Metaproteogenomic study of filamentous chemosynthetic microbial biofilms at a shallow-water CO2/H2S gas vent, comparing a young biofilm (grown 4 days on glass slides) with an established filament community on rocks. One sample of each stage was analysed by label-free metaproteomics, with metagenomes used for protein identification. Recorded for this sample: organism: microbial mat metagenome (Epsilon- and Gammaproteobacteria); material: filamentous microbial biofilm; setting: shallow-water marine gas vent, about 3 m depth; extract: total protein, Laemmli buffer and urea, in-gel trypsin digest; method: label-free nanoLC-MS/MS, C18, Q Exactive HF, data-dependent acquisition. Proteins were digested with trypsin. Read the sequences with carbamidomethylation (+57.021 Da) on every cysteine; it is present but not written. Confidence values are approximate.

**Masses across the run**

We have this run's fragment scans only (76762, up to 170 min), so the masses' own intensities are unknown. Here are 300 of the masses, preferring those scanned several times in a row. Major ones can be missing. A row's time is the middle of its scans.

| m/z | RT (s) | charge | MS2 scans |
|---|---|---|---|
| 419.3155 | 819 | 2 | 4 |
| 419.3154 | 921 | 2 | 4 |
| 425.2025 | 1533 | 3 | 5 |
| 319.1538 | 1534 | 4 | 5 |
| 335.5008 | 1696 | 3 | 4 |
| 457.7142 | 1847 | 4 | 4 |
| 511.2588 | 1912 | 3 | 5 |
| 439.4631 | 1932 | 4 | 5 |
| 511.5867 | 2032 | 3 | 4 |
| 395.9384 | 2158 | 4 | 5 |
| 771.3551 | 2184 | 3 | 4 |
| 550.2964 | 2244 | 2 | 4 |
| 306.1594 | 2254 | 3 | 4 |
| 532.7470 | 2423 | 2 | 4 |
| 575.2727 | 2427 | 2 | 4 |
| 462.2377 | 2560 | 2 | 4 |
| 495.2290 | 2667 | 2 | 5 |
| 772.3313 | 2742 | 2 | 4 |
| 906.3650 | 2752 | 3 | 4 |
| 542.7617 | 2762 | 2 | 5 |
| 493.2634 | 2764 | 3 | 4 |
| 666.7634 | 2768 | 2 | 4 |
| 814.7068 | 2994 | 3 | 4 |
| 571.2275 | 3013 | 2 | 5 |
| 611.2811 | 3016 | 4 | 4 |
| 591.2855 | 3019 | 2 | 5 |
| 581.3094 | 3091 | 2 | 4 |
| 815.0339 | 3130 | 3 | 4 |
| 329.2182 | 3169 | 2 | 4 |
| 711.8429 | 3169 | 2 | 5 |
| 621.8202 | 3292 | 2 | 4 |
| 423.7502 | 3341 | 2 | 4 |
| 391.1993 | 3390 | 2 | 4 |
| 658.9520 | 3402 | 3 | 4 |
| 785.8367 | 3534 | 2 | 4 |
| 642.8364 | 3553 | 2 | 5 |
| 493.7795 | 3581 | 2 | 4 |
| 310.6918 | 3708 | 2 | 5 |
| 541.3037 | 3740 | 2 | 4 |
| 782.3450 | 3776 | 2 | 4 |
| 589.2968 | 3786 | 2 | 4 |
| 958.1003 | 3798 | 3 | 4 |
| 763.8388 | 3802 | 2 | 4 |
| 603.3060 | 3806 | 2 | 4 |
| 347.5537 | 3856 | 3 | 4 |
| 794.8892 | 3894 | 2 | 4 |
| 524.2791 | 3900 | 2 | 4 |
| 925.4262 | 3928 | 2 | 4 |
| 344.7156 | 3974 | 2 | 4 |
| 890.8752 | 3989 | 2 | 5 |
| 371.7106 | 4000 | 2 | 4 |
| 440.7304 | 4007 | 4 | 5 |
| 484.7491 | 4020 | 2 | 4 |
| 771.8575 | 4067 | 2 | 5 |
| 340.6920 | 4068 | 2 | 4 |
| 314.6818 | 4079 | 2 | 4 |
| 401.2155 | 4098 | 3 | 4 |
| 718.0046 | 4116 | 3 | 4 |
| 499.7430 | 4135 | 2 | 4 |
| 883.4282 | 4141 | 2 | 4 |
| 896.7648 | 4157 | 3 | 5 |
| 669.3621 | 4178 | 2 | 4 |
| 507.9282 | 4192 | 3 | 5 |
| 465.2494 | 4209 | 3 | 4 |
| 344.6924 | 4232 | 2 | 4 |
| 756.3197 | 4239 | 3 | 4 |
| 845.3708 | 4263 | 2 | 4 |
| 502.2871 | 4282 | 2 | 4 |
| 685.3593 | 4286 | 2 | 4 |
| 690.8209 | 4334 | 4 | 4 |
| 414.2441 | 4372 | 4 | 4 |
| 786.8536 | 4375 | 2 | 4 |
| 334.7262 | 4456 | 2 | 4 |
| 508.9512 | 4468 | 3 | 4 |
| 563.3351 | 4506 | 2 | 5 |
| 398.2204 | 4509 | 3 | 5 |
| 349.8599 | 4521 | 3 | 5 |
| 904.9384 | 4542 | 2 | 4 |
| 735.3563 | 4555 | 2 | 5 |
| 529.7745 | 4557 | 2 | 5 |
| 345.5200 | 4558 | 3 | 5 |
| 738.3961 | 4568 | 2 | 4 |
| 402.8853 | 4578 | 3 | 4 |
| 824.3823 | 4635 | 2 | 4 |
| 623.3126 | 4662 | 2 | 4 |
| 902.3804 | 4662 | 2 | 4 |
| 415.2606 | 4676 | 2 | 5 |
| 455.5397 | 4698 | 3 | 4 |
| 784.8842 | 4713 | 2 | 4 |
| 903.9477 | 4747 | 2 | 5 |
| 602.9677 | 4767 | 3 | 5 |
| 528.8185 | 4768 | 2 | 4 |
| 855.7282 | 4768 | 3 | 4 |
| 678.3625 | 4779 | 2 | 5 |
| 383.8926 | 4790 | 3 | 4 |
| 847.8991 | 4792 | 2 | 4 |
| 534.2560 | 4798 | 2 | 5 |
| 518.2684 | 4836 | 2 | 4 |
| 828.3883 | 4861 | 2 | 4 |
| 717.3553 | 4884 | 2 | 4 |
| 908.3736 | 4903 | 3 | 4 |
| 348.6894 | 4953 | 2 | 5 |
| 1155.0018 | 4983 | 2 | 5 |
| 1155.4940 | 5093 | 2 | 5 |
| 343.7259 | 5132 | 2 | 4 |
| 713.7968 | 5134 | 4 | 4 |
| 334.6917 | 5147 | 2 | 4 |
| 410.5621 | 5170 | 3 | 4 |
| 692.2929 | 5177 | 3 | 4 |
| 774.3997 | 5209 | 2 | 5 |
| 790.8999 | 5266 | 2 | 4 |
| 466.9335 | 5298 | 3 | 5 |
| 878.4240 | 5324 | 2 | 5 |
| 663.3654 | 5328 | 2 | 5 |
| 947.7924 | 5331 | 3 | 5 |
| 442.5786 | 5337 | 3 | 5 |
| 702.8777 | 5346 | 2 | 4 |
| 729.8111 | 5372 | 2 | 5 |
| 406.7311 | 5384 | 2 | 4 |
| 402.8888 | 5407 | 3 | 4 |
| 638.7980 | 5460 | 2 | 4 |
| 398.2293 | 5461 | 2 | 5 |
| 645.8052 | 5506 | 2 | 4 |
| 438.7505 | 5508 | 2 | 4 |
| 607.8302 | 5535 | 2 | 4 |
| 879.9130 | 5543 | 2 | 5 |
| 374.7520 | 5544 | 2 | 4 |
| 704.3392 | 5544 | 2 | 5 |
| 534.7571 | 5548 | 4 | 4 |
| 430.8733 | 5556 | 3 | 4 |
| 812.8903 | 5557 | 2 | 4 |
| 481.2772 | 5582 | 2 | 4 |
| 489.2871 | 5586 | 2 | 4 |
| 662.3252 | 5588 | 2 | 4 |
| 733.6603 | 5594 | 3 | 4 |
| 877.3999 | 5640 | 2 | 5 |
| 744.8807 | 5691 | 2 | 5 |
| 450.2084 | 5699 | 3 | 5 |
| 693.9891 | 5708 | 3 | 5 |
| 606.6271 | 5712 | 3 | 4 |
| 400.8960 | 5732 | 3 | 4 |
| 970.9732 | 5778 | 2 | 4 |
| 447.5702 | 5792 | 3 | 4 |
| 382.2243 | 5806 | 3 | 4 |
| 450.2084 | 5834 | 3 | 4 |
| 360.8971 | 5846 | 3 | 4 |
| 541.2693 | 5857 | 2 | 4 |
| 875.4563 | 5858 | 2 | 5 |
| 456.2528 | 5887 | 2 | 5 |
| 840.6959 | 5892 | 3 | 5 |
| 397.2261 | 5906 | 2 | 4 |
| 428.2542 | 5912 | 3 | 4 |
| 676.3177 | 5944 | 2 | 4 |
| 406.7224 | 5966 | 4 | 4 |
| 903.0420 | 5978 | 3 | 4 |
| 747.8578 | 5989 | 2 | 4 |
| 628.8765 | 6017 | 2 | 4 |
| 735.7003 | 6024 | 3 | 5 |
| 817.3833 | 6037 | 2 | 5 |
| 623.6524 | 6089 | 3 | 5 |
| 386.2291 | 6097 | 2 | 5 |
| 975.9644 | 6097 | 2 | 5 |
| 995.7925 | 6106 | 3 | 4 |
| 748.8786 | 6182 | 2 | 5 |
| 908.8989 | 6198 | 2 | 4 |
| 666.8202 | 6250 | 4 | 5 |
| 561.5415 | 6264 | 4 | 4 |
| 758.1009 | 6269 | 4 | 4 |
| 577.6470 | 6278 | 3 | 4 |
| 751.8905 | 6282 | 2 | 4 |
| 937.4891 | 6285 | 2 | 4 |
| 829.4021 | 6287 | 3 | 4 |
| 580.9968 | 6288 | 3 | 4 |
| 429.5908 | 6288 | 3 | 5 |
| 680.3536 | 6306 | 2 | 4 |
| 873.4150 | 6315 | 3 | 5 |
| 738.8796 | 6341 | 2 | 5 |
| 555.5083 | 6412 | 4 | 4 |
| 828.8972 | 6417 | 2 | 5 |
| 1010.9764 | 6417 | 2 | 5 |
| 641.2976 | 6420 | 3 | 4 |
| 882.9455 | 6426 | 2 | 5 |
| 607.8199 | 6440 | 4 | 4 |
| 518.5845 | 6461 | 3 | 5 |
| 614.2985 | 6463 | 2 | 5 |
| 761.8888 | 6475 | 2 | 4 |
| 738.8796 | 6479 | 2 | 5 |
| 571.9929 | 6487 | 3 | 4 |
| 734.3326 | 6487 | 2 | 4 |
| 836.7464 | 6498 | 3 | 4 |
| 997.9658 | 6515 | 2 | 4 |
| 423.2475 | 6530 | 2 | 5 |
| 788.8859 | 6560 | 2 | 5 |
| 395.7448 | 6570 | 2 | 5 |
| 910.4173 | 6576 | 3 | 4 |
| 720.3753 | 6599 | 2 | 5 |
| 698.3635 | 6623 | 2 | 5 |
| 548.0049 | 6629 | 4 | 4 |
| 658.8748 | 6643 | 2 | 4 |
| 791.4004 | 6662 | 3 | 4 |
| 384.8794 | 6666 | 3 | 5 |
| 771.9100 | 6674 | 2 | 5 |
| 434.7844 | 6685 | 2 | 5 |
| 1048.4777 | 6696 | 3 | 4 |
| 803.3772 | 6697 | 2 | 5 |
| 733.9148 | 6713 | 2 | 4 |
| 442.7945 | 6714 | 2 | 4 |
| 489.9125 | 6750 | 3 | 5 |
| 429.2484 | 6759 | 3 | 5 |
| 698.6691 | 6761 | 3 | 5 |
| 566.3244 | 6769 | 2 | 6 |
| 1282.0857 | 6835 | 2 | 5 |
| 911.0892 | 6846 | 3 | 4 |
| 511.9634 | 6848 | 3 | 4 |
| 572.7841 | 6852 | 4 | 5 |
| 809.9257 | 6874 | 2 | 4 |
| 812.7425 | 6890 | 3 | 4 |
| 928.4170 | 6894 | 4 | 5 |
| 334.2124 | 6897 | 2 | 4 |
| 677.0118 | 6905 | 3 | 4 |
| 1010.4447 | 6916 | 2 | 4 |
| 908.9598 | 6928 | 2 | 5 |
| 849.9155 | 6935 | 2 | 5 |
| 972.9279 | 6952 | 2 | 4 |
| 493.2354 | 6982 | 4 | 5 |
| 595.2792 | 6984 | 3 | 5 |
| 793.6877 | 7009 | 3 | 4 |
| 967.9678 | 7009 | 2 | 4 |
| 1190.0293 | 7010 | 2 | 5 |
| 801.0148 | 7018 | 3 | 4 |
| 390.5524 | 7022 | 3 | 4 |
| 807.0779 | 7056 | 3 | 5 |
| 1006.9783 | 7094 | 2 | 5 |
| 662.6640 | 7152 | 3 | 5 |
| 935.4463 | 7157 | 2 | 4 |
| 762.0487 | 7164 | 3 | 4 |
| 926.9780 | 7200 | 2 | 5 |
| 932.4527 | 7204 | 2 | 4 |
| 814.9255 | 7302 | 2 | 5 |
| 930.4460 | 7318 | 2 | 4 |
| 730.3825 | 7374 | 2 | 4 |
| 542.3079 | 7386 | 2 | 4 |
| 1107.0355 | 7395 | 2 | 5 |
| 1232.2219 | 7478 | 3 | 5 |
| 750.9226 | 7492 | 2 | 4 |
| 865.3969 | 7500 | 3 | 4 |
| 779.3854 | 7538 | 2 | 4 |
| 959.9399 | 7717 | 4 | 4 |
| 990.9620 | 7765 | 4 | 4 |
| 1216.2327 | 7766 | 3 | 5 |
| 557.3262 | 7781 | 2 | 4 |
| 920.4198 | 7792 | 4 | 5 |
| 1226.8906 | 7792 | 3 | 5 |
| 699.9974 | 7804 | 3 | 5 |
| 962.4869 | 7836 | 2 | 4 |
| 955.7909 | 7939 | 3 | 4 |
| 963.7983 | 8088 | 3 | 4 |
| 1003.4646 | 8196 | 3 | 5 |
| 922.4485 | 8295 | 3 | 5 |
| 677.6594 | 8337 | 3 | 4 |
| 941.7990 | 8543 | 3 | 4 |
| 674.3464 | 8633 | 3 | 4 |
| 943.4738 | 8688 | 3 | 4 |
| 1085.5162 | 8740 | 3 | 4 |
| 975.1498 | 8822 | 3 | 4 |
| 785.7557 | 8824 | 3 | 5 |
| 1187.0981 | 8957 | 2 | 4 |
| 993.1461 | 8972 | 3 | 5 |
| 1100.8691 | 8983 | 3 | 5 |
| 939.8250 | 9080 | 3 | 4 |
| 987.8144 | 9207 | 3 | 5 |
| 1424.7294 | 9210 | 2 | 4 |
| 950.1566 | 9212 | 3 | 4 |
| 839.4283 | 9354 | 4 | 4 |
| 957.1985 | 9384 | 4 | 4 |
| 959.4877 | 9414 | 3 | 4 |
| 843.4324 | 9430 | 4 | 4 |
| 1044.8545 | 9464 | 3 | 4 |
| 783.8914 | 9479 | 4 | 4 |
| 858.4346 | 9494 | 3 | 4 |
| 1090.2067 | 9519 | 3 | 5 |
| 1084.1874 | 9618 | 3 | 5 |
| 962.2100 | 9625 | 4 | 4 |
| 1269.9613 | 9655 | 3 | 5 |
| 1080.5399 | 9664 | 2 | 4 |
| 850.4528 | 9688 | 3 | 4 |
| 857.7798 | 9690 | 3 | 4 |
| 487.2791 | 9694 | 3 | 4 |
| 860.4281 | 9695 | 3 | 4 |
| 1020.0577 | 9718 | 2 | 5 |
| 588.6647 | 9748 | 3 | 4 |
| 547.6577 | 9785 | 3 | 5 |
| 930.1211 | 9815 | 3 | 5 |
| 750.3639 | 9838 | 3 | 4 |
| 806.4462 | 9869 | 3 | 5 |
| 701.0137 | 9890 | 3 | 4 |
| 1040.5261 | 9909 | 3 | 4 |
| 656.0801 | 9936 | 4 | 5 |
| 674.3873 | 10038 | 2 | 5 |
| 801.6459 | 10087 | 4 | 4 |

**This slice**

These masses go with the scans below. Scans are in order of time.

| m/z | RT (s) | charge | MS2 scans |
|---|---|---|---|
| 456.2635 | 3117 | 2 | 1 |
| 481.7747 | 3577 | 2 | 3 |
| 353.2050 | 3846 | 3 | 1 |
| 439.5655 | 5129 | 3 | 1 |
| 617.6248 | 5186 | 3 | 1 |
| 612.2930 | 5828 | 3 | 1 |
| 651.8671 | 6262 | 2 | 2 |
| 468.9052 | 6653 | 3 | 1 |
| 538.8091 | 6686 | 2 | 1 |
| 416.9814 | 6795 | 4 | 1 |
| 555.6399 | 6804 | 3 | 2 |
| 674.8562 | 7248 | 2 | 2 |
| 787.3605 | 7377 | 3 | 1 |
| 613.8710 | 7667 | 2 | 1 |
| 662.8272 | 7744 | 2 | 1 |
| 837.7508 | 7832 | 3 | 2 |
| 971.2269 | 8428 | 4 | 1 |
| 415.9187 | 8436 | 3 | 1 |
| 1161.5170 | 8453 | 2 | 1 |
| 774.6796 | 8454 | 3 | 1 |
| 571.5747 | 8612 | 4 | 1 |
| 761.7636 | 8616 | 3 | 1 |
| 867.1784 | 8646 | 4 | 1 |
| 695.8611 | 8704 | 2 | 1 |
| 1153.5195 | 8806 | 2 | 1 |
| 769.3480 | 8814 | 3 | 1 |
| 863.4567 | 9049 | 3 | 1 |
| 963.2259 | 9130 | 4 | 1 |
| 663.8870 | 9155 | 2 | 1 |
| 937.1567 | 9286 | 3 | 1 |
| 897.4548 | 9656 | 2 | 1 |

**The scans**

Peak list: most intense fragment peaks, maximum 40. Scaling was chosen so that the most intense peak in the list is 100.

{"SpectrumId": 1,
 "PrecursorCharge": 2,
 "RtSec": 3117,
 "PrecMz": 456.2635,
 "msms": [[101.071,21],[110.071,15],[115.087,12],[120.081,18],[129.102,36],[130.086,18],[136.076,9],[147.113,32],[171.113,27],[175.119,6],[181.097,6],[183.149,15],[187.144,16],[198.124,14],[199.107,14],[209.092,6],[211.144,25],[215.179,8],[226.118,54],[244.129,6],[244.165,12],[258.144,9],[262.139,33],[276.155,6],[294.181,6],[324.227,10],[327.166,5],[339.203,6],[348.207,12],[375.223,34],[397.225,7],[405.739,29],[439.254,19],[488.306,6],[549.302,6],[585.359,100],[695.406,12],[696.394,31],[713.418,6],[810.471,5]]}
Peptide: TPQPIIDK, 99%
Peak annotations: 101.071 imm. Q, 129.102 y1-H2O, 130.086 y1-NH3, 147.113 y1, 171.113 a2, 181.097 b2-H2O, 183.149 internal PI-CO, 198.124 internal PQ-CO, 199.107 b2, 211.144 internal PI, 226.118 internal PQ, 244.129 y2-H2O, 262.139 y2, 324.227 internal PII, 327.166 b3, 339.203 internal QPI, 348.207 y6-H2O++, 375.223 y3, 397.225 y7-NH3++, 405.739 y7++, 439.254 internal PIID, 488.306 y4, 585.359 y5, 695.406 y6-H2O, 696.394 y6-NH3, 713.418 y6, 810.471 y7

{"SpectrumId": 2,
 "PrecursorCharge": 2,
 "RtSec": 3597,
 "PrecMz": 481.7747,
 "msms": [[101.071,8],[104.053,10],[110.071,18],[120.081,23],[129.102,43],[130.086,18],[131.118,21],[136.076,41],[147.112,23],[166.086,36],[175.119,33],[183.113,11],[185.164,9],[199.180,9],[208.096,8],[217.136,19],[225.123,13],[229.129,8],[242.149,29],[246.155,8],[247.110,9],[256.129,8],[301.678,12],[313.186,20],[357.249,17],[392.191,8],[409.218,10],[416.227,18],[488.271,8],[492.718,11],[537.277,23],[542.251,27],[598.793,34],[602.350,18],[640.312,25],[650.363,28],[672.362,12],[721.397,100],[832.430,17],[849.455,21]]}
Peptide: IQAIQYAR, 99%
Peak annotations: 101.071 imm. Q, 136.076 imm. Y, 175.119 y1, 225.123 b2-NH3, 229.129 y2-NH3, 242.149 b2, 246.155 y2, 313.186 b3, 392.191 y3-NH3, 409.218 y3, 537.277 y4, 650.363 y5, 721.397 y6, 832.430 y7-NH3, 849.455 y7

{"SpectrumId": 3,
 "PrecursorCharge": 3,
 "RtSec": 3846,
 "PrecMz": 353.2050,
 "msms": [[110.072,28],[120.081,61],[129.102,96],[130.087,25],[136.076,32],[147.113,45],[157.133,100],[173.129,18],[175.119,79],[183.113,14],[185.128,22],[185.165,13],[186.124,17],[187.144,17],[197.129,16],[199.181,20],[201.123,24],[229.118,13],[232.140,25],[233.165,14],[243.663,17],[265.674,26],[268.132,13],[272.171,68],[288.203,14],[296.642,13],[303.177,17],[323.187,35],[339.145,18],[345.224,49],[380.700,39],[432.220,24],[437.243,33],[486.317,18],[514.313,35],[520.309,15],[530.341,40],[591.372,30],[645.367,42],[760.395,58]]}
Peptide: ALLDDGKLGR, 99%
Peak annotations: 157.133 a2, 175.119 y1, 185.128 b2, 186.124 internal GK, 201.123 internal LD-CO, 229.118 internal LD, 232.140 y2, 265.674 y5++, 323.187 y6++, 345.224 y3, 380.700 y7++, 437.243 y8++, 530.341 y5, 645.367 y6, 760.395 y7

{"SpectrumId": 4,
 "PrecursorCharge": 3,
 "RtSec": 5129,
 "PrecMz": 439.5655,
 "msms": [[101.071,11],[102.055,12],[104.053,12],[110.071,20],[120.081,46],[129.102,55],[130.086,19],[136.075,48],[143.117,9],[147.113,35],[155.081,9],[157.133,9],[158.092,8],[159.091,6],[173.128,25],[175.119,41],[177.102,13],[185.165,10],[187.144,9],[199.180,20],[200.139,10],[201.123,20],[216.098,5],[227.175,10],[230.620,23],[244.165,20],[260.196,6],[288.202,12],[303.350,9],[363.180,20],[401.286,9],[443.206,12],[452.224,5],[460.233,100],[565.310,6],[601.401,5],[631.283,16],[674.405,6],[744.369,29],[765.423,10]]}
Peptide: KMANEGLIPGMR, 90%
Peak annotations: 102.055 imm. E, 104.053 imm. M, 158.092 y1-NH3, 175.119 y1, 230.620 y4++, 363.180 y3, 443.206 y4-NH3, 460.233 y4, 631.283 b6, 744.369 b7

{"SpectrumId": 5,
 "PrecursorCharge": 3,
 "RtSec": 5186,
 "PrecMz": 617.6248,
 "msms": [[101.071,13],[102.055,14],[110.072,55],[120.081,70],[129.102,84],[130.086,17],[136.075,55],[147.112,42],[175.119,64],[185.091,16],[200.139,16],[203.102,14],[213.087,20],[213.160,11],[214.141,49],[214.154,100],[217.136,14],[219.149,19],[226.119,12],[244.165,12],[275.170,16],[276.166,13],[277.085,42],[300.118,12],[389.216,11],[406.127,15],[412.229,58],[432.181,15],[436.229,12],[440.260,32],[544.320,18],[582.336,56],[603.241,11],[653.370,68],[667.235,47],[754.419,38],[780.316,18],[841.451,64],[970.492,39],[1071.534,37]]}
Peptide: M(ox)EEFNITESTAGIHGAK, 99%
Peak annotations: 102.055 imm. E, 110.072 imm. H, 120.081 imm. F, 129.102 y1-H2O, 130.086 y1-NH3, 147.112 y1, 200.139 y2-H2O, 213.087 b2-CH4SO, 275.170 y3, 277.085 b2, 406.127 b3, 412.229 y4, 582.336 y6, 603.241 b5-CH4SO, 653.370 y7, 667.235 b5, 754.419 y8, 780.316 b6, 841.451 y9, 970.492 y10, 1071.534 y11

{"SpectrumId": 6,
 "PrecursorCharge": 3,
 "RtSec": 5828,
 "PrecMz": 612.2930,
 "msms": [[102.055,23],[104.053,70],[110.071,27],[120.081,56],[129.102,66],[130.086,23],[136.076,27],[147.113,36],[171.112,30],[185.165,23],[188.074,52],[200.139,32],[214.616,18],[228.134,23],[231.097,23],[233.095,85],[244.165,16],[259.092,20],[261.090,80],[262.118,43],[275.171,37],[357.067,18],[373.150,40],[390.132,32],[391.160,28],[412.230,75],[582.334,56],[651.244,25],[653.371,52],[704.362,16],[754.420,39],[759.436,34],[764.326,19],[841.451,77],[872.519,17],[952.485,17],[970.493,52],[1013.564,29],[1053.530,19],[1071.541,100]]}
Compared with scan 5, the neutral mass is about 16.00 Da lighter. Recurring here: that scan's y3, y4, y6, y7, y8, y9, y10 and y11. Shifted by that mass: that scan's b2 to 261.090, b3 to 390.132, b5 to 651.244, b6 to 764.326.
Peptide: MEEFNITESTAGIHGAK, 99%
Peak annotations: 102.055 imm. E, 104.053 imm. M, 110.071 imm. H, 120.081 imm. F, 129.102 y1-H2O, 130.086 y1-NH3, 147.113 y1, 171.112 internal GI, 200.139 y2-H2O, 228.134 internal NI, 231.097 internal TE, 233.095 a2, 259.092 internal EE, 261.090 b2, 262.118 internal FN, 275.171 y3, 373.150 internal EFN-H2O, 390.132 b3, 391.160 internal EFN, 412.230 y4, 582.334 y6, 651.244 b5, 653.371 y7, 754.420 y8, 764.326 b6, 841.451 y9, 952.485 y10-H2O, 970.493 y10, 1053.530 y11-H2O, 1071.541 y11

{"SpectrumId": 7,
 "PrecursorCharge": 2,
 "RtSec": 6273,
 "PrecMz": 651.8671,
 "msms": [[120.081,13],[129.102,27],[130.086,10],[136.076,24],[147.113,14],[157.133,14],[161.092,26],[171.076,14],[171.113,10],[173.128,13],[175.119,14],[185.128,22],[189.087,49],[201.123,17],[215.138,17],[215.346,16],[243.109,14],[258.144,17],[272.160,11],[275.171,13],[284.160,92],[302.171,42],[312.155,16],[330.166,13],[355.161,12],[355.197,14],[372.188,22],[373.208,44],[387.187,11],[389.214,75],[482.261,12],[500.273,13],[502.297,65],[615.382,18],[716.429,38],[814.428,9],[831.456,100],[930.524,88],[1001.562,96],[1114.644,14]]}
Peptide: TSIAVDTIINQK, 99%
Peak annotations: 129.102 y1-H2O, 130.086 y1-NH3, 147.113 y1, 157.133 internal IA-CO, 161.092 a2, 171.076 b2-H2O, 171.113 internal AV, 173.128 internal SI-CO, 185.128 internal IA, 189.087 b2, 201.123 internal SI, 215.138 internal TI, 243.109 internal NQ, 258.144 y2-NH3, 272.160 internal SIA, 275.171 y2, 284.160 b3-H2O, 302.171 b3, 312.155 internal DTI-H2O, 330.166 internal DTI, 355.197 b4-H2O, 372.188 y3-NH3, 373.208 b4, 387.187 internal AVDT, 389.214 y3, 502.297 y4, 615.382 y5, 716.429 y6, 814.428 y7-NH3, 831.456 y7, 930.524 y8, 1001.562 y9, 1114.644 y10

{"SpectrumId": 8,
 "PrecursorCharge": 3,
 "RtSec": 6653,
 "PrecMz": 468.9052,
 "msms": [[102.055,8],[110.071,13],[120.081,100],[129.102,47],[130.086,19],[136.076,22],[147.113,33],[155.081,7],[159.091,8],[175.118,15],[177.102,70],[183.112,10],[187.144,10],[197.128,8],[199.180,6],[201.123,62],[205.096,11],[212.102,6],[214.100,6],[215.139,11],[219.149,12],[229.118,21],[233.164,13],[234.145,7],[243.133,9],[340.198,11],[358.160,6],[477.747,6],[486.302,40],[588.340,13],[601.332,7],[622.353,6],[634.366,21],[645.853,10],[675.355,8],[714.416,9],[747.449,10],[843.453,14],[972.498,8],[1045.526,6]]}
Peptide: GFDIEELDPNKK, 99%
Peak annotations: 102.055 imm. E, 120.081 imm. F, 129.102 y1-H2O, 130.086 y1-NH3, 147.113 y1, 177.102 a2, 201.123 internal DI-CO, 205.096 b2, 212.102 internal PN, 215.139 internal IE-CO, 229.118 internal DI, 243.133 internal IE, 340.198 internal PNK, 358.160 internal DIE, 477.747 y8-H2O++, 486.302 y4, 601.332 y5, 714.416 y6, 843.453 y7, 972.498 y8

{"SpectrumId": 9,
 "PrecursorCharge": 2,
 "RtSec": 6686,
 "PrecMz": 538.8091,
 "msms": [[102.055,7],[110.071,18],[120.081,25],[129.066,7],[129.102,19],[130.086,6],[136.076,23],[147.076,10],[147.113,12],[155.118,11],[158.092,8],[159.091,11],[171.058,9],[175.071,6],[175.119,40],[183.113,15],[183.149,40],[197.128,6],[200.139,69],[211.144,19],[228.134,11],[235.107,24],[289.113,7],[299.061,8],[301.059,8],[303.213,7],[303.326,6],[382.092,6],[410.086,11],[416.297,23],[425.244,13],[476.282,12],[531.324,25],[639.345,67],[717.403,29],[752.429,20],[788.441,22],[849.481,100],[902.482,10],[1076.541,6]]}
Peptide: NLPIYSITR, 95%
Peak annotations: 136.076 imm. Y, 158.092 y1-NH3, 175.119 y1, 183.149 internal LP-CO, 200.139 a2, 211.144 internal LP, 228.134 b2, 425.244 y7++, 476.282 y4, 639.345 y5, 752.429 y6, 849.481 y7

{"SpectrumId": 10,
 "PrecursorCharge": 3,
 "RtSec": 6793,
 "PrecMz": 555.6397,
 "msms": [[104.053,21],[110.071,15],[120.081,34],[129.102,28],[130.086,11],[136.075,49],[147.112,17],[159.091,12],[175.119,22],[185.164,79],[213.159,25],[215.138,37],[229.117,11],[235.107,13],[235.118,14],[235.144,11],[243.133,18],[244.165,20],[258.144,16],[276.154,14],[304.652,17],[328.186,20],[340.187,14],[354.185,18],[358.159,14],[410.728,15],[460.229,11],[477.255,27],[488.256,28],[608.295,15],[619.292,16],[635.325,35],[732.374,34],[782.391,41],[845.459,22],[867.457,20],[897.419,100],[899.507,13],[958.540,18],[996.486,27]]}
Peptide: KNPHMVLLLDEVEK, 99%
Peak annotations: 104.053 imm. M, 110.071 imm. H, 129.102 y1-H2O, 130.086 y1-NH3, 147.112 y1, 258.144 y2-H2O, 276.154 y2, 304.652 b5++, 354.185 b6++, 358.159 internal LDE, 410.728 b7++, 460.229 b4-NH3, 477.255 b4, 608.295 b5, 619.292 y5, 732.374 y6, 845.459 y7, 958.540 y8

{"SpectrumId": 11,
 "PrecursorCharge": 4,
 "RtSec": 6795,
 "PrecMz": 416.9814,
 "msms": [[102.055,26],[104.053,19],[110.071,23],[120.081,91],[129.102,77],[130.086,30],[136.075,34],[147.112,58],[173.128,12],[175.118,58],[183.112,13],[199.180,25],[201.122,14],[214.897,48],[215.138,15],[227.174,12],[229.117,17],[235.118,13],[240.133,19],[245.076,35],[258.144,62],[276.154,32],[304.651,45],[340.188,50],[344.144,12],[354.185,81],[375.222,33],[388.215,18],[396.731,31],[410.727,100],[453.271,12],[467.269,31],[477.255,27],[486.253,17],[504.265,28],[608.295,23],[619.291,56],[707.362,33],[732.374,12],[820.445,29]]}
The same neutral mass as scan 10, at another charge and at about the same time. Recurring here: that scan's b5, b5++, b6++, b7++, y1, y2, y5 and y6.
Peptide: KNPHMVLLLDEVEK, 99%
Peak annotations: 102.055 imm. E, 104.053 imm. M, 110.071 imm. H, 129.102 y1-H2O, 130.086 y1-NH3, 147.112 y1, 199.180 internal LL-CO, 201.122 internal LD-CO, 227.174 internal LL, 229.117 internal LD, 235.118 internal PH, 245.076 internal DE, 258.144 y2-H2O, 276.154 y2, 304.651 b5++, 344.144 internal DEV, 354.185 b6++, 375.222 y3, 410.727 b7++, 467.269 b8++, 477.255 b4, 486.253 y4-H2O, 504.265 y4, 608.295 b5, 619.291 y5, 707.362 b6, 732.374 y6, 820.445 b7

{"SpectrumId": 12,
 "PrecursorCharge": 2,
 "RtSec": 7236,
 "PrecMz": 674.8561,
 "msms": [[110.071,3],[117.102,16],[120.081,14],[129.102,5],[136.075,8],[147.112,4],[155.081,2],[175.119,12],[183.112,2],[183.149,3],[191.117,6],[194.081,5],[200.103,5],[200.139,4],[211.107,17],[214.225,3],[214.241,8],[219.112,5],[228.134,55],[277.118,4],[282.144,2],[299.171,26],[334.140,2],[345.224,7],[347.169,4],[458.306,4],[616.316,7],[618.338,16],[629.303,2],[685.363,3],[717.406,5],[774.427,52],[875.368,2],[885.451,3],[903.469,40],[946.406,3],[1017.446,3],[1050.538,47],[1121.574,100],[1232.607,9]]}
Peptide: VQAFEGVCIAVR, 99%
Peak annotations: 120.081 imm. F, 175.119 y1, 191.117 internal AF-CO, 200.103 internal QA, 200.139 a2, 211.107 b2-NH3, 219.112 internal AF, 228.134 b2, 277.118 internal FE, 282.144 b3-NH3, 299.171 b3, 334.140 internal FEG, 345.224 y3, 347.169 internal QAF, 458.306 y4, 616.316 y11-H2O++, 618.338 y5, 717.406 y6, 774.427 y7, 885.451 y8-H2O, 903.469 y8, 1050.538 y9, 1121.574 y10, 1232.607 y11-NH3

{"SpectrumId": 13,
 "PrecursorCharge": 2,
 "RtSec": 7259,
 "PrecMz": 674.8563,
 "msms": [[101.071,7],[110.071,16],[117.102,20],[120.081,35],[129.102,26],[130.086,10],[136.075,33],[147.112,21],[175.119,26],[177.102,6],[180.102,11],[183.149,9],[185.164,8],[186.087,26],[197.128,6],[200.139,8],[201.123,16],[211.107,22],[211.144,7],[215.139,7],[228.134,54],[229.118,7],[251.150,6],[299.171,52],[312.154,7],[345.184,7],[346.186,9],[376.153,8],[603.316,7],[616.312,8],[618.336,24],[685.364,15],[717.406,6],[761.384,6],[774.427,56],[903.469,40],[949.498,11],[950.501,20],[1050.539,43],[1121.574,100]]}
The same precursor as scan 12 and at about the same time. Recurring here: that scan's b3, y1, y5, y6, y7, y8, y9 and y10.
Peptide: VQAFEGVCIAVR, 99%
Peak annotations: 101.071 imm. Q, 120.081 imm. F, 175.119 y1, 200.139 a2, 211.107 b2-NH3, 228.134 b2, 299.171 b3, 616.312 y11-H2O++, 618.336 y5, 717.406 y6, 774.427 y7, 903.469 y8, 1050.539 y9, 1121.574 y10

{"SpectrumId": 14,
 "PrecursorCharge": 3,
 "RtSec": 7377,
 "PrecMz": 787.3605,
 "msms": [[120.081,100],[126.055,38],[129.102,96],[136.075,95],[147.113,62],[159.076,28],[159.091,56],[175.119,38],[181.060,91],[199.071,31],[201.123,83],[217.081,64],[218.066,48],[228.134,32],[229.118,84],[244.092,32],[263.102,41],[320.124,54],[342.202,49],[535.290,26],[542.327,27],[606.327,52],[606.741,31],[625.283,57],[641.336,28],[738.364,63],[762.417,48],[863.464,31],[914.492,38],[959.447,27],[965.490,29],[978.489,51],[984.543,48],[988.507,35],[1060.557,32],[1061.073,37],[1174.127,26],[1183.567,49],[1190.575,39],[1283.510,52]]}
Peptide: WFHYGMTSSDAVDTGVALQM(ox)K, 90%
Peak annotations: 120.081 imm. F, 129.102 y1-H2O, 136.075 imm. Y, 147.113 y1, 159.091 imm. W, 228.134 internal GVA, 535.290 y4, 542.327 y5-CH4SO, 606.327 y5, 606.741 b10++, 762.417 y7, 863.464 y8, 914.492 y9-CH4SO, 978.489 y9, 1283.510 b11

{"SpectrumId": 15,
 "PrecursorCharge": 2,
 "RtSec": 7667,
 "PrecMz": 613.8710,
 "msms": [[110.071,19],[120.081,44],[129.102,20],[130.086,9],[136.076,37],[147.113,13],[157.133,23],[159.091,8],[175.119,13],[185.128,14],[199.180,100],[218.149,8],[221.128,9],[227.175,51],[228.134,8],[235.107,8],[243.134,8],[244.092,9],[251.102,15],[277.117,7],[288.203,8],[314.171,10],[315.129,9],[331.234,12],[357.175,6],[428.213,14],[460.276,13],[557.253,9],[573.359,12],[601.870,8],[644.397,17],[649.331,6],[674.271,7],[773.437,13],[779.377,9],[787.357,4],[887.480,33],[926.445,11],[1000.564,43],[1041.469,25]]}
Peptide: IIINEAIELAK, 99%
Peak annotations: 129.102 y1-H2O, 130.086 y1-NH3, 147.113 y1, 157.133 internal AI-CO, 185.128 internal AI, 199.180 a2, 218.149 y2, 227.175 b2, 228.134 internal IN, 243.134 internal IE, 244.092 internal NE, 314.171 internal EAI, 315.129 internal NEA, 331.234 y3, 357.175 internal INE, 428.213 internal INEA, 460.276 y4, 573.359 y5, 644.397 y6, 773.437 y7, 887.480 y8, 1000.564 y9

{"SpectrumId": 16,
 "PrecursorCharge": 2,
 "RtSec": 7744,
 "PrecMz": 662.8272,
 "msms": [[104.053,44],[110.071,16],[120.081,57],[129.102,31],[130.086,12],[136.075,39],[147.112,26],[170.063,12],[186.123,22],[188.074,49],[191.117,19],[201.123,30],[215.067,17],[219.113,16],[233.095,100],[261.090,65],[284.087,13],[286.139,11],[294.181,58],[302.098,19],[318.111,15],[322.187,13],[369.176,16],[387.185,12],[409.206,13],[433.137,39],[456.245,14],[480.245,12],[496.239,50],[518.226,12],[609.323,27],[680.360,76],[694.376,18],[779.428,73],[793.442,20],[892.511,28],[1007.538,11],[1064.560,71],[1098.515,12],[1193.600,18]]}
Peptide: MEGDIVALSDFK, 99%
Peak annotations: 104.053 imm. M, 120.081 imm. F, 129.102 y1-H2O, 130.086 y1-NH3, 147.112 y1, 201.123 internal LS, 233.095 a2, 261.090 b2, 284.087 internal EGD-H2O, 286.139 internal GDI, 294.181 y2, 302.098 internal EGD, 318.111 b3, 387.185 internal ALSD, 409.206 y3, 433.137 b4, 496.239 y4, 609.323 y5, 680.360 y6, 779.428 y7, 892.511 y8, 1007.538 y9, 1064.560 y10, 1193.600 y11

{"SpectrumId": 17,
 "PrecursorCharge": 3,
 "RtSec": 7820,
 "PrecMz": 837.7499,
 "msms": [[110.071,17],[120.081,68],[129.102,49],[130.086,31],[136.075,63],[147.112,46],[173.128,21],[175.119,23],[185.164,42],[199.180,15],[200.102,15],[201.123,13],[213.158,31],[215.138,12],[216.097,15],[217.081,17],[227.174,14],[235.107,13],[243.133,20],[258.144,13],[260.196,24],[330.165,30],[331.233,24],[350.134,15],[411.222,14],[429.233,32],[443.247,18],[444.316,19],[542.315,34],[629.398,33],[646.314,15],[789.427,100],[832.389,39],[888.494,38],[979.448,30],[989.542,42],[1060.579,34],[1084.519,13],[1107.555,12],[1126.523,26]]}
Peptide: LVSEILESN(deam)GSSSMATVCGGSLALK, 90%
Peak annotations: 129.102 y1-H2O, 130.086 y1-NH3, 147.112 y1, 185.164 a2, 213.158 b2, 258.144 internal GSL, 260.196 y2, 330.165 internal SEI, 331.233 y3, 411.222 b4-H2O, 429.233 b4, 443.247 internal SEIL, 444.316 y4, 542.315 b5

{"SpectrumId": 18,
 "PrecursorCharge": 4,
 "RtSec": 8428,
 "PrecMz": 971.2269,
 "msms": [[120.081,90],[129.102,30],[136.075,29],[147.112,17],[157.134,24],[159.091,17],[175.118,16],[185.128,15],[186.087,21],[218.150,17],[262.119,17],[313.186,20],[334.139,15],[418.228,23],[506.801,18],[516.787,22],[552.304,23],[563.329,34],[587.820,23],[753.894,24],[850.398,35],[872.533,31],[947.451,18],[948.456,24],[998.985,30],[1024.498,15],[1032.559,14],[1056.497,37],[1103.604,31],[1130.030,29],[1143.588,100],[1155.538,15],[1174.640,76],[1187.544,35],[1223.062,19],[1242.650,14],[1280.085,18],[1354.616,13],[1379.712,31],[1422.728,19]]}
Peptide: AIQLHPLVCAAFNADFDGDQM(ox)AVHVPLSDEAIAEAK at M+2, 98%
Peak annotations: 120.081 imm. F, 129.102 y1-H2O, 147.112 y1, 157.134 a2, 185.128 b2, 186.087 internal NA, 218.150 y2, 262.119 internal FN, 313.186 b3, 334.139 internal ADF, 418.228 y4, 516.787 b9++, 552.304 b10++, 563.329 b5, 587.820 b11++, 753.894 b14++, 872.533 b8, 998.985 y19++, 1024.498 y20-CH4SO++, 1032.559 b9, 1056.497 y20++, 1103.604 b10, 1130.030 y21++, 1143.588 y11, 1155.538 y22-CH4SO++, 1174.640 b11, 1187.544 y22++, 1223.062 y23++, 1242.650 y12, 1280.085 y24++, 1379.712 y13

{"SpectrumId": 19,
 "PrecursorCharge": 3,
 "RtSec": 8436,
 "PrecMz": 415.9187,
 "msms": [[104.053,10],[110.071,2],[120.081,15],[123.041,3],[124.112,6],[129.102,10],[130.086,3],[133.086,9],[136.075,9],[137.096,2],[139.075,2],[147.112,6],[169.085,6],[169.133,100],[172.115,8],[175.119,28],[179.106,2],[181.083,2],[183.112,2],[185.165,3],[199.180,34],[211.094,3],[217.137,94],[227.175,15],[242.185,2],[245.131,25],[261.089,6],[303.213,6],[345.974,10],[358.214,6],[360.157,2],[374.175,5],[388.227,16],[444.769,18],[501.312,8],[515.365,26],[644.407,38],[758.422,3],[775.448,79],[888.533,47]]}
Peptide: ILMIMVIERK, 95%
Peak annotations: 104.053 imm. M, 129.102 y1-H2O, 130.086 y1-NH3, 147.112 y1, 199.180 a2, 217.137 internal LM-CO, 227.175 b2, 245.131 internal LM, 303.213 y2, 358.214 b3, 388.227 y6++, 444.769 y7++, 644.407 y5, 758.422 y6-NH3, 775.448 y6, 888.533 y7

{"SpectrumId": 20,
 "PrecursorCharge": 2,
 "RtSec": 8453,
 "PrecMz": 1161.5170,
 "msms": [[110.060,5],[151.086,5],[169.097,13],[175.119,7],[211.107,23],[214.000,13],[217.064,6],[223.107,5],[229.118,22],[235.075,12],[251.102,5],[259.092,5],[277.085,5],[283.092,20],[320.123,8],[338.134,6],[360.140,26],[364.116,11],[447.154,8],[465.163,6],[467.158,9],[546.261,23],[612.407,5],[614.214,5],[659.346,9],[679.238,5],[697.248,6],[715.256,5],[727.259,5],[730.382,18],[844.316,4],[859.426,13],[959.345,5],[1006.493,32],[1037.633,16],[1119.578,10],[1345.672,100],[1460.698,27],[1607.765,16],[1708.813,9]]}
Peptide: SYSM(ox)ETFDPEIFEAINQER, 99%
Peak annotations: 175.119 y1, 217.064 internal SM(ox)-H2O, 223.107 a2, 235.075 internal SM(ox), 251.102 b2, 277.085 internal M(ox)E, 320.123 b3-H2O, 338.134 b3, 364.116 internal SM(ox)E, 465.163 internal SM(ox)ET, 467.158 b4-H2O, 546.261 y4, 614.214 b5, 659.346 y5, 697.248 b6-H2O, 715.256 b6, 730.382 y6, 844.316 b7-H2O, 859.426 y7, 959.345 b8-H2O, 1006.493 y8, 1119.578 y9, 1345.672 y11, 1460.698 y12, 1607.765 y13, 1708.813 y14

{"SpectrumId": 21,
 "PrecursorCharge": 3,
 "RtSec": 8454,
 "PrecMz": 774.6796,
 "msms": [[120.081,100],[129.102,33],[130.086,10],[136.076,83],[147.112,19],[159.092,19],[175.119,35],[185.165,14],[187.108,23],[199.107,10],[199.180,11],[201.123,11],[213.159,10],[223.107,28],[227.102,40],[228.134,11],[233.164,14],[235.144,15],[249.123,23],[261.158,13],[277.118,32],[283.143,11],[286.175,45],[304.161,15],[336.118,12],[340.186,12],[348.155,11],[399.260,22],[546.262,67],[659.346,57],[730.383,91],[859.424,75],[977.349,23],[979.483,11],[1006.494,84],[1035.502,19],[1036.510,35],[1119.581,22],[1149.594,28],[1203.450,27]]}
Same neutral mass as scan 20, in a different charge state and at about the same time. Recurring here: that scan's y1, y4, y5, y6, y7, y8 and y9.
Peptide: SYSM(ox)ETFDPEIFEAINQER, 99%
Peak annotations: 120.081 imm. F, 136.076 imm. Y, 175.119 y1, 199.107 internal PE-CO, 223.107 a2, 227.102 internal PE, 228.134 internal IN, 233.164 internal IF-CO, 249.123 internal TF, 261.158 internal IF, 277.118 internal FE, 304.161 y2, 340.186 internal PEI, 348.155 internal FEA, 546.262 y4, 659.346 y5, 730.383 y6, 859.424 y7, 977.349 b8, 1006.494 y8, 1119.581 y9, 1203.450 b10

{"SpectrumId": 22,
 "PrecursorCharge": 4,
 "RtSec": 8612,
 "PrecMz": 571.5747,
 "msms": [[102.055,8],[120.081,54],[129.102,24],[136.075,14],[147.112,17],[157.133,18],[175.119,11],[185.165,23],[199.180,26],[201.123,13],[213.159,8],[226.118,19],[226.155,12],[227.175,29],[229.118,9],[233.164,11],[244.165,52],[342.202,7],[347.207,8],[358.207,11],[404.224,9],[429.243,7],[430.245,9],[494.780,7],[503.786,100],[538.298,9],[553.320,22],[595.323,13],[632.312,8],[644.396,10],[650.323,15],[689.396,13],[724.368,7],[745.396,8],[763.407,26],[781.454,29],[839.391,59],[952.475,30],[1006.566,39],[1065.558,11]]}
Peptide: KAFTFEDLLLVPQHSTVLPK, 99%
Peak annotations: 102.055 imm. E, 120.081 imm. F, 129.102 y1-H2O, 147.112 y1, 185.165 internal LV-CO, 199.180 internal LL-CO, 201.123 internal TV, 213.159 internal LV, 226.118 internal PQ, 226.155 y2-H2O, 227.175 internal LL, 229.118 internal DL, 244.165 y2, 342.202 internal DLL, 347.207 b3, 430.245 b4-H2O, 494.780 y9-H2O++, 503.786 y9++, 553.320 y10++, 595.323 b5, 644.396 y6, 650.323 internal PQHSTV, 724.368 b6, 781.454 y7, 839.391 b7, 952.475 b8, 1006.566 y9, 1065.558 b9

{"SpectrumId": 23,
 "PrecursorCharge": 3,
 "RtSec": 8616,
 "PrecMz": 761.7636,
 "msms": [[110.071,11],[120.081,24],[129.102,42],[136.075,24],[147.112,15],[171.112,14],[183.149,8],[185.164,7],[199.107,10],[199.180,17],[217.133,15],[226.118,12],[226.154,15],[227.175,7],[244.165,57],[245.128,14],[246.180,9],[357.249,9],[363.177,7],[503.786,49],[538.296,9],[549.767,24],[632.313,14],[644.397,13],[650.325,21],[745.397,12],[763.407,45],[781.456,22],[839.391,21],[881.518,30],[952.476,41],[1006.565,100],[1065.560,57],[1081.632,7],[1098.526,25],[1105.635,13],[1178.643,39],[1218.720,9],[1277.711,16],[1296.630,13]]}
The same neutral mass as scan 22, in a different charge state and at about the same time. Recurring here: scan 22's b8, b9, y1, y2, y6, y7, y9 and y9++.
Peptide: KAFTFEDLLLVPQHSTVLPK, 99%
Peak annotations: 110.071 imm. H, 120.081 imm. F, 129.102 y1-H2O, 147.112 y1, 199.180 internal LL-CO, 226.118 internal PQ, 226.154 y2-H2O, 227.175 internal LL, 244.165 y2, 357.249 y3, 363.177 internal PQH, 503.786 y9++, 644.397 y6, 650.325 internal PQHSTV, 781.456 y7, 839.391 b7, 952.476 b8, 1006.565 y9, 1065.560 b9, 1105.635 y10, 1178.643 b10, 1218.720 y11, 1277.711 b11

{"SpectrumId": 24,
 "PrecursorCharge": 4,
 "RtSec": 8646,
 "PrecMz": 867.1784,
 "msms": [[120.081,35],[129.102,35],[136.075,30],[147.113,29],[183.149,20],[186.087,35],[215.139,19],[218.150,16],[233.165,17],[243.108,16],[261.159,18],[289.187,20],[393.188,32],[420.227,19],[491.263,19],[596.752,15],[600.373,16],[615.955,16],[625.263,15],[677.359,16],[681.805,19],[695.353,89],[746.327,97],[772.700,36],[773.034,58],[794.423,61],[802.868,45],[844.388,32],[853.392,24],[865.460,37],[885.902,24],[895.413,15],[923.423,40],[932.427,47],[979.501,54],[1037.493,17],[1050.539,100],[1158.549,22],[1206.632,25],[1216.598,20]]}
Peptide: TPGHPEYGHTDGVEITTGPLGQGIANAVGFAMAAK at M+1, 90%
Peak annotations: 120.081 imm. F, 129.102 y1-H2O, 136.075 imm. Y, 147.113 y1, 186.087 internal GQ, 215.139 internal IT, 218.150 y2, 243.108 internal GQG, 289.187 y3, 393.188 b4, 420.227 y4, 491.263 y5, 596.752 b11++, 625.263 b12++, 695.353 y7, 794.423 y8, 865.460 y9, 979.501 y10, 1050.539 y11

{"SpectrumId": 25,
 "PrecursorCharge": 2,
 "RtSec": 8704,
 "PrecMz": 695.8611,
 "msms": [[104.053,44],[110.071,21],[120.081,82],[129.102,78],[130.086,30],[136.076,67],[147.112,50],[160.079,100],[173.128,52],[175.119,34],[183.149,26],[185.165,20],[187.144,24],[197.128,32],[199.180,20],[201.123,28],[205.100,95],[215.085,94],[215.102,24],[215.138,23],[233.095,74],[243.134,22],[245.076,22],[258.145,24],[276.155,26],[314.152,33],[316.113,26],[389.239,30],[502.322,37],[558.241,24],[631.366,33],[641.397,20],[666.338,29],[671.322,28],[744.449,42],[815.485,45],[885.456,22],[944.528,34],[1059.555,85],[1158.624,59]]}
Peptide: MTVDEAIELIEK, 99%
Peak annotations: 104.053 imm. M, 129.102 y1-H2O, 130.086 y1-NH3, 147.112 y1, 173.128 internal TV-CO, 201.123 internal TV, 205.100 a2, 215.085 b2-H2O, 215.102 internal VD, 215.138 internal IE-CO, 233.095 b2, 243.134 internal IE, 245.076 internal DE, 258.145 y2-H2O, 276.155 y2, 314.152 b3-H2O, 316.113 internal DEA, 389.239 y3, 502.322 y4, 631.366 y5, 744.449 y6, 815.485 y7, 944.528 y8, 1059.555 y9, 1158.624 y10

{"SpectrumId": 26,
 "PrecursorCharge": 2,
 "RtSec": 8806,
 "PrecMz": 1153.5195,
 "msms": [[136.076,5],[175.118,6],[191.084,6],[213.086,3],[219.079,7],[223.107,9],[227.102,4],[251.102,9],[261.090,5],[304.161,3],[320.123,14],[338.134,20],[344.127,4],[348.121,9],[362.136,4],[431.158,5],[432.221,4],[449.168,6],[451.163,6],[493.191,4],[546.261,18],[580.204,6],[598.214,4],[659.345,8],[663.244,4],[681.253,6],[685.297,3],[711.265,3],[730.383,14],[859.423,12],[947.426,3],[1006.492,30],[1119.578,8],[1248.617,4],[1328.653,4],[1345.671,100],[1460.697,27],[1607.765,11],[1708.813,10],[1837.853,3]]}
Relative to scan 21, this peptide measures about 15.99 Da lighter. Shared peaks include that scan's y1, y2, y4, y5, y6, y7, y8 and y9.
Peptide: SYSMETFDPEIFEAINQER, 99%
Peak annotations: 136.076 imm. Y, 175.118 y1, 191.084 internal SM-CO, 213.086 internal DP, 219.079 internal SM, 223.107 a2, 227.102 internal PE, 251.102 b2, 261.090 internal ME, 304.161 y2, 320.123 b3-H2O, 338.134 b3, 344.127 internal MET-H2O, 348.121 internal SME, 362.136 internal MET, 432.221 y3, 449.168 internal SMET, 451.163 b4-H2O, 493.191 internal ETFD, 546.261 y4, 580.204 b5-H2O, 598.214 b5, 659.345 y5, 681.253 b6-H2O, 730.383 y6, 859.423 y7, 1006.492 y8, 1119.578 y9, 1248.617 y10, 1328.653 y11-NH3, 1345.671 y11, 1460.697 y12, 1607.765 y13, 1708.813 y14, 1837.853 y15

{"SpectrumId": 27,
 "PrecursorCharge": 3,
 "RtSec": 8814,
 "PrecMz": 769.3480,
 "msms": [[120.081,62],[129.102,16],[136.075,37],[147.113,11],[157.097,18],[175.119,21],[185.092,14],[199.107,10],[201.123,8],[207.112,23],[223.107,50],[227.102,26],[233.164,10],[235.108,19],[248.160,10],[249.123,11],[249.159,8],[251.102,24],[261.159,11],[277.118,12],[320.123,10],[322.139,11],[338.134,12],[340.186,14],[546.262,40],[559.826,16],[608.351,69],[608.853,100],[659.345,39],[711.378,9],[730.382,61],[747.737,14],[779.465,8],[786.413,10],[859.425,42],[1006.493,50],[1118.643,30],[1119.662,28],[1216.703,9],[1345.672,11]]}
Same neutral mass as scan 26, at another charge and at about the same time. Shared peaks include scan 26's b3, y1, y4, y5, y6, y7, y8 and y11.
Peptide: SYSMETFDPEIFEAINQER, 99%
Peak annotations: 120.081 imm. F, 136.075 imm. Y, 175.119 y1, 199.107 internal PE-CO, 223.107 a2, 227.102 internal PE, 233.164 internal IF-CO, 249.123 internal TF, 251.102 b2, 261.159 internal IF, 277.118 internal FE, 320.123 b3-H2O, 338.134 b3, 340.186 internal PEI, 546.262 y4, 659.345 y5, 730.382 y6, 859.425 y7, 1006.493 y8, 1345.672 y11

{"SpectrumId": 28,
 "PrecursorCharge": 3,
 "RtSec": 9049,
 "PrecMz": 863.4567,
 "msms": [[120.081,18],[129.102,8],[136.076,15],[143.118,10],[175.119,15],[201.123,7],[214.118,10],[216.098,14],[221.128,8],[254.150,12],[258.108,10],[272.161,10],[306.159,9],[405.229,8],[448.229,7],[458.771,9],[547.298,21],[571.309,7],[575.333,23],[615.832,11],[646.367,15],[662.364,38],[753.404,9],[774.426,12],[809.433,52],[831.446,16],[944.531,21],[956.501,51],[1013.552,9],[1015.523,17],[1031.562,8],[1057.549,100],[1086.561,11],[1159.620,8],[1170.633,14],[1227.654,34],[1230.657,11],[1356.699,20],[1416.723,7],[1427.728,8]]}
Peptide: VNPHVVEGLSQAEGITFFSGLVMR at M+1, 90%
Peak annotations: 120.081 imm. F, 175.119 y1, 201.123 internal LS, 214.118 b2, 216.098 internal SQ, 254.150 internal GIT-H2O, 258.108 internal AEG, 272.161 internal GIT, 306.159 y2, 405.229 y3, 448.229 b4, 547.298 b5, 575.333 y5, 646.367 b6, 662.364 y6, 809.433 y7, 956.501 y8, 1015.523 b10-NH3, 1057.549 y9, 1170.633 y10, 1227.654 y11, 1356.699 y12, 1427.728 y13

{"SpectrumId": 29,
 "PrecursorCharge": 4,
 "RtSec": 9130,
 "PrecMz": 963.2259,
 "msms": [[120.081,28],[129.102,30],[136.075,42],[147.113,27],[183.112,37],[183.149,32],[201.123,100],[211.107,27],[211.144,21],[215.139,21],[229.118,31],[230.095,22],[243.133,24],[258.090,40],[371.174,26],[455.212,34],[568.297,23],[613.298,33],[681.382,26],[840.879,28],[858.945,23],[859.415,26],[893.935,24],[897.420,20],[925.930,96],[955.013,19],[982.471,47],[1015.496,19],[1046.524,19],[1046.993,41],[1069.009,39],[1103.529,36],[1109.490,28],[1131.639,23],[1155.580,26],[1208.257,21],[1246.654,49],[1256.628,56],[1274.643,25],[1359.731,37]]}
Peptide: ELGPTYIHLYTPCILEIGLAAN(deam)EGLWEM(ox)KEQDK at M+1, 45%
Peak annotations: 129.102 y1-H2O, 136.075 imm. Y, 147.113 y1, 215.139 a2, 243.133 b2, 859.415 y7-CH4SO, 1109.490 y8

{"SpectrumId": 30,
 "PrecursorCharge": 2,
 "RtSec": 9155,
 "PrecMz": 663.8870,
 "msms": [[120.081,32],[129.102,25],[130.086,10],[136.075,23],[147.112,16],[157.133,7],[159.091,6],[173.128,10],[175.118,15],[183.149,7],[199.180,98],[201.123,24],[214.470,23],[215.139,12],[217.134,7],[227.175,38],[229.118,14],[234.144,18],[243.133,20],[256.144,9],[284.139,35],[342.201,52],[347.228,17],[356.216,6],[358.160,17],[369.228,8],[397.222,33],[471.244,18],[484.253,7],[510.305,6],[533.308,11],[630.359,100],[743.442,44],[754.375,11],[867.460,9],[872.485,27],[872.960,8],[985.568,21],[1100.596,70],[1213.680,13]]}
Peptide: unassigned

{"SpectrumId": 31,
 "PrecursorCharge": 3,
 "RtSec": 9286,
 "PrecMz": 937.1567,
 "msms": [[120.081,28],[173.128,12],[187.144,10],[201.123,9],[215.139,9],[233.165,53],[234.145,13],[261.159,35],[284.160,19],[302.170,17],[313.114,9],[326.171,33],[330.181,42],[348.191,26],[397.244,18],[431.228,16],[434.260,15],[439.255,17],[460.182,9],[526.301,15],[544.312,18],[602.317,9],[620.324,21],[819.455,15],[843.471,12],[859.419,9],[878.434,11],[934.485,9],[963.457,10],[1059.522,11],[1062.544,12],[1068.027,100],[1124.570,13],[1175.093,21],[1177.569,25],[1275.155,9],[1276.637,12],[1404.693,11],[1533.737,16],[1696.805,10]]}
Peptide: IFSITLPLDLYEQVDQDAKGESISK, 99%
Peak annotations: 120.081 imm. F, 173.128 internal SI-CO, 187.144 internal IT-CO, 201.123 internal SI, 215.139 internal IT, 233.165 a2, 234.145 y2, 261.159 b2, 284.160 internal SIT-H2O, 302.170 internal SIT, 326.171 internal PLD, 330.181 b3-H2O, 348.191 b3, 434.260 y4, 439.255 internal LPLD, 544.312 b5-H2O, 602.317 y6-H2O, 620.324 y6, 819.455 y8, 934.485 y9, 1059.522 y19-NH3++, 1062.544 y10, 1068.027 y19++, 1124.570 y20++, 1175.093 y21++, 1177.569 y11, 1275.155 y23++, 1276.637 y12, 1404.693 y13, 1533.737 y14, 1696.805 y15

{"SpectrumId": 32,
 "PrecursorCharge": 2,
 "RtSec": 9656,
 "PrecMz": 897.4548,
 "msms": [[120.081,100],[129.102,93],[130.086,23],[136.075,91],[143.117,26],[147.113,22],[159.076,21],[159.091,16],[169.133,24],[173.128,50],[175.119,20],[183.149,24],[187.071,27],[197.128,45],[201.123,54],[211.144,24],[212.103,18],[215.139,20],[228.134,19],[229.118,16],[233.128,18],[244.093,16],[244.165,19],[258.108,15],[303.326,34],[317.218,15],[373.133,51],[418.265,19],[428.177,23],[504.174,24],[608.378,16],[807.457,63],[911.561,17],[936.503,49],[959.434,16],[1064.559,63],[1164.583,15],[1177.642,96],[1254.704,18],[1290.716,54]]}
Peptide: DAEGMILQEFIETGLK, 98%
Peak annotations: 120.081 imm. F, 129.102 y1-H2O, 130.086 y1-NH3, 147.113 y1, 159.076 a2, 187.071 b2, 258.108 internal QE, 317.218 y3, 373.133 b4, 418.265 y4, 504.174 b5, 807.457 y7, 936.503 y8, 1064.559 y9, 1177.642 y10, 1290.716 y11

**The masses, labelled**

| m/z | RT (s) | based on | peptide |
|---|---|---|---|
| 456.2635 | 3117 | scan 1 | TPQPIIDK |
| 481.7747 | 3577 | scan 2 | IQAIQYAR |
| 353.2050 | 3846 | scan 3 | ALLDDGKLGR |
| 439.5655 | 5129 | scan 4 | KMANEGLIPGMR |
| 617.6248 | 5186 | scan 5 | M(ox)EEFNITESTAGIHGAK |
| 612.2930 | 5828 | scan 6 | MEEFNITESTAGIHGAK |
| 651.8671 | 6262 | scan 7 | TSIAVDTIINQK |
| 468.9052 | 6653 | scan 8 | GFDIEELDPNKK |
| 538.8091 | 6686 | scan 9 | NLPIYSITR |
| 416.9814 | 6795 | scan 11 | KNPHMVLLLDEVEK |
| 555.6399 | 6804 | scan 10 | KNPHMVLLLDEVEK |
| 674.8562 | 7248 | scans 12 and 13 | VQAFEGVCIAVR |
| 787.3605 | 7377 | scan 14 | WFHYGMTSSDAVDTGVALQM(ox)K |
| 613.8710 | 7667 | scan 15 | IIINEAIELAK |
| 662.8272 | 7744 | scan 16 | MEGDIVALSDFK |
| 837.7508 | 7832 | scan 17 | LVSEILESN(deam)GSSSMATVCGGSLALK |
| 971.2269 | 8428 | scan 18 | AIQLHPLVCAAFNADFDGDQM(ox)AVHVPLSDEAIAEAK at M+2 |
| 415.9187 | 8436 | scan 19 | ILMIMVIERK |
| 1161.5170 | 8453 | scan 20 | SYSM(ox)ETFDPEIFEAINQER |
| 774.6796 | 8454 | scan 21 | SYSM(ox)ETFDPEIFEAINQER |
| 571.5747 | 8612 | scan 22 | KAFTFEDLLLVPQHSTVLPK |
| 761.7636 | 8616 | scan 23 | KAFTFEDLLLVPQHSTVLPK |
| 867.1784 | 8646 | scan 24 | TPGHPEYGHTDGVEITTGPLGQGIANAVGFAMAAK at M+1 |
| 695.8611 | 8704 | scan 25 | MTVDEAIELIEK |
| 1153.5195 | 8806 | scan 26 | SYSMETFDPEIFEAINQER |
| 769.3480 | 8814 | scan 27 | SYSMETFDPEIFEAINQER |
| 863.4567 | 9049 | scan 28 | VNPHVVEGLSQAEGITFFSGLVMR at M+1 |
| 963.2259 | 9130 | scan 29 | ELGPTYIHLYTPCILEIGLAAN(deam)EGLWEM(ox)KEQDK at M+1 (only a guess) |
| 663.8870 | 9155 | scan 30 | unassigned |
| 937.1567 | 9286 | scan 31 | IFSITLPLDLYEQVDQDAKGESISK |
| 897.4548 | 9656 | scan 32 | DAEGMILQEFIETGLK |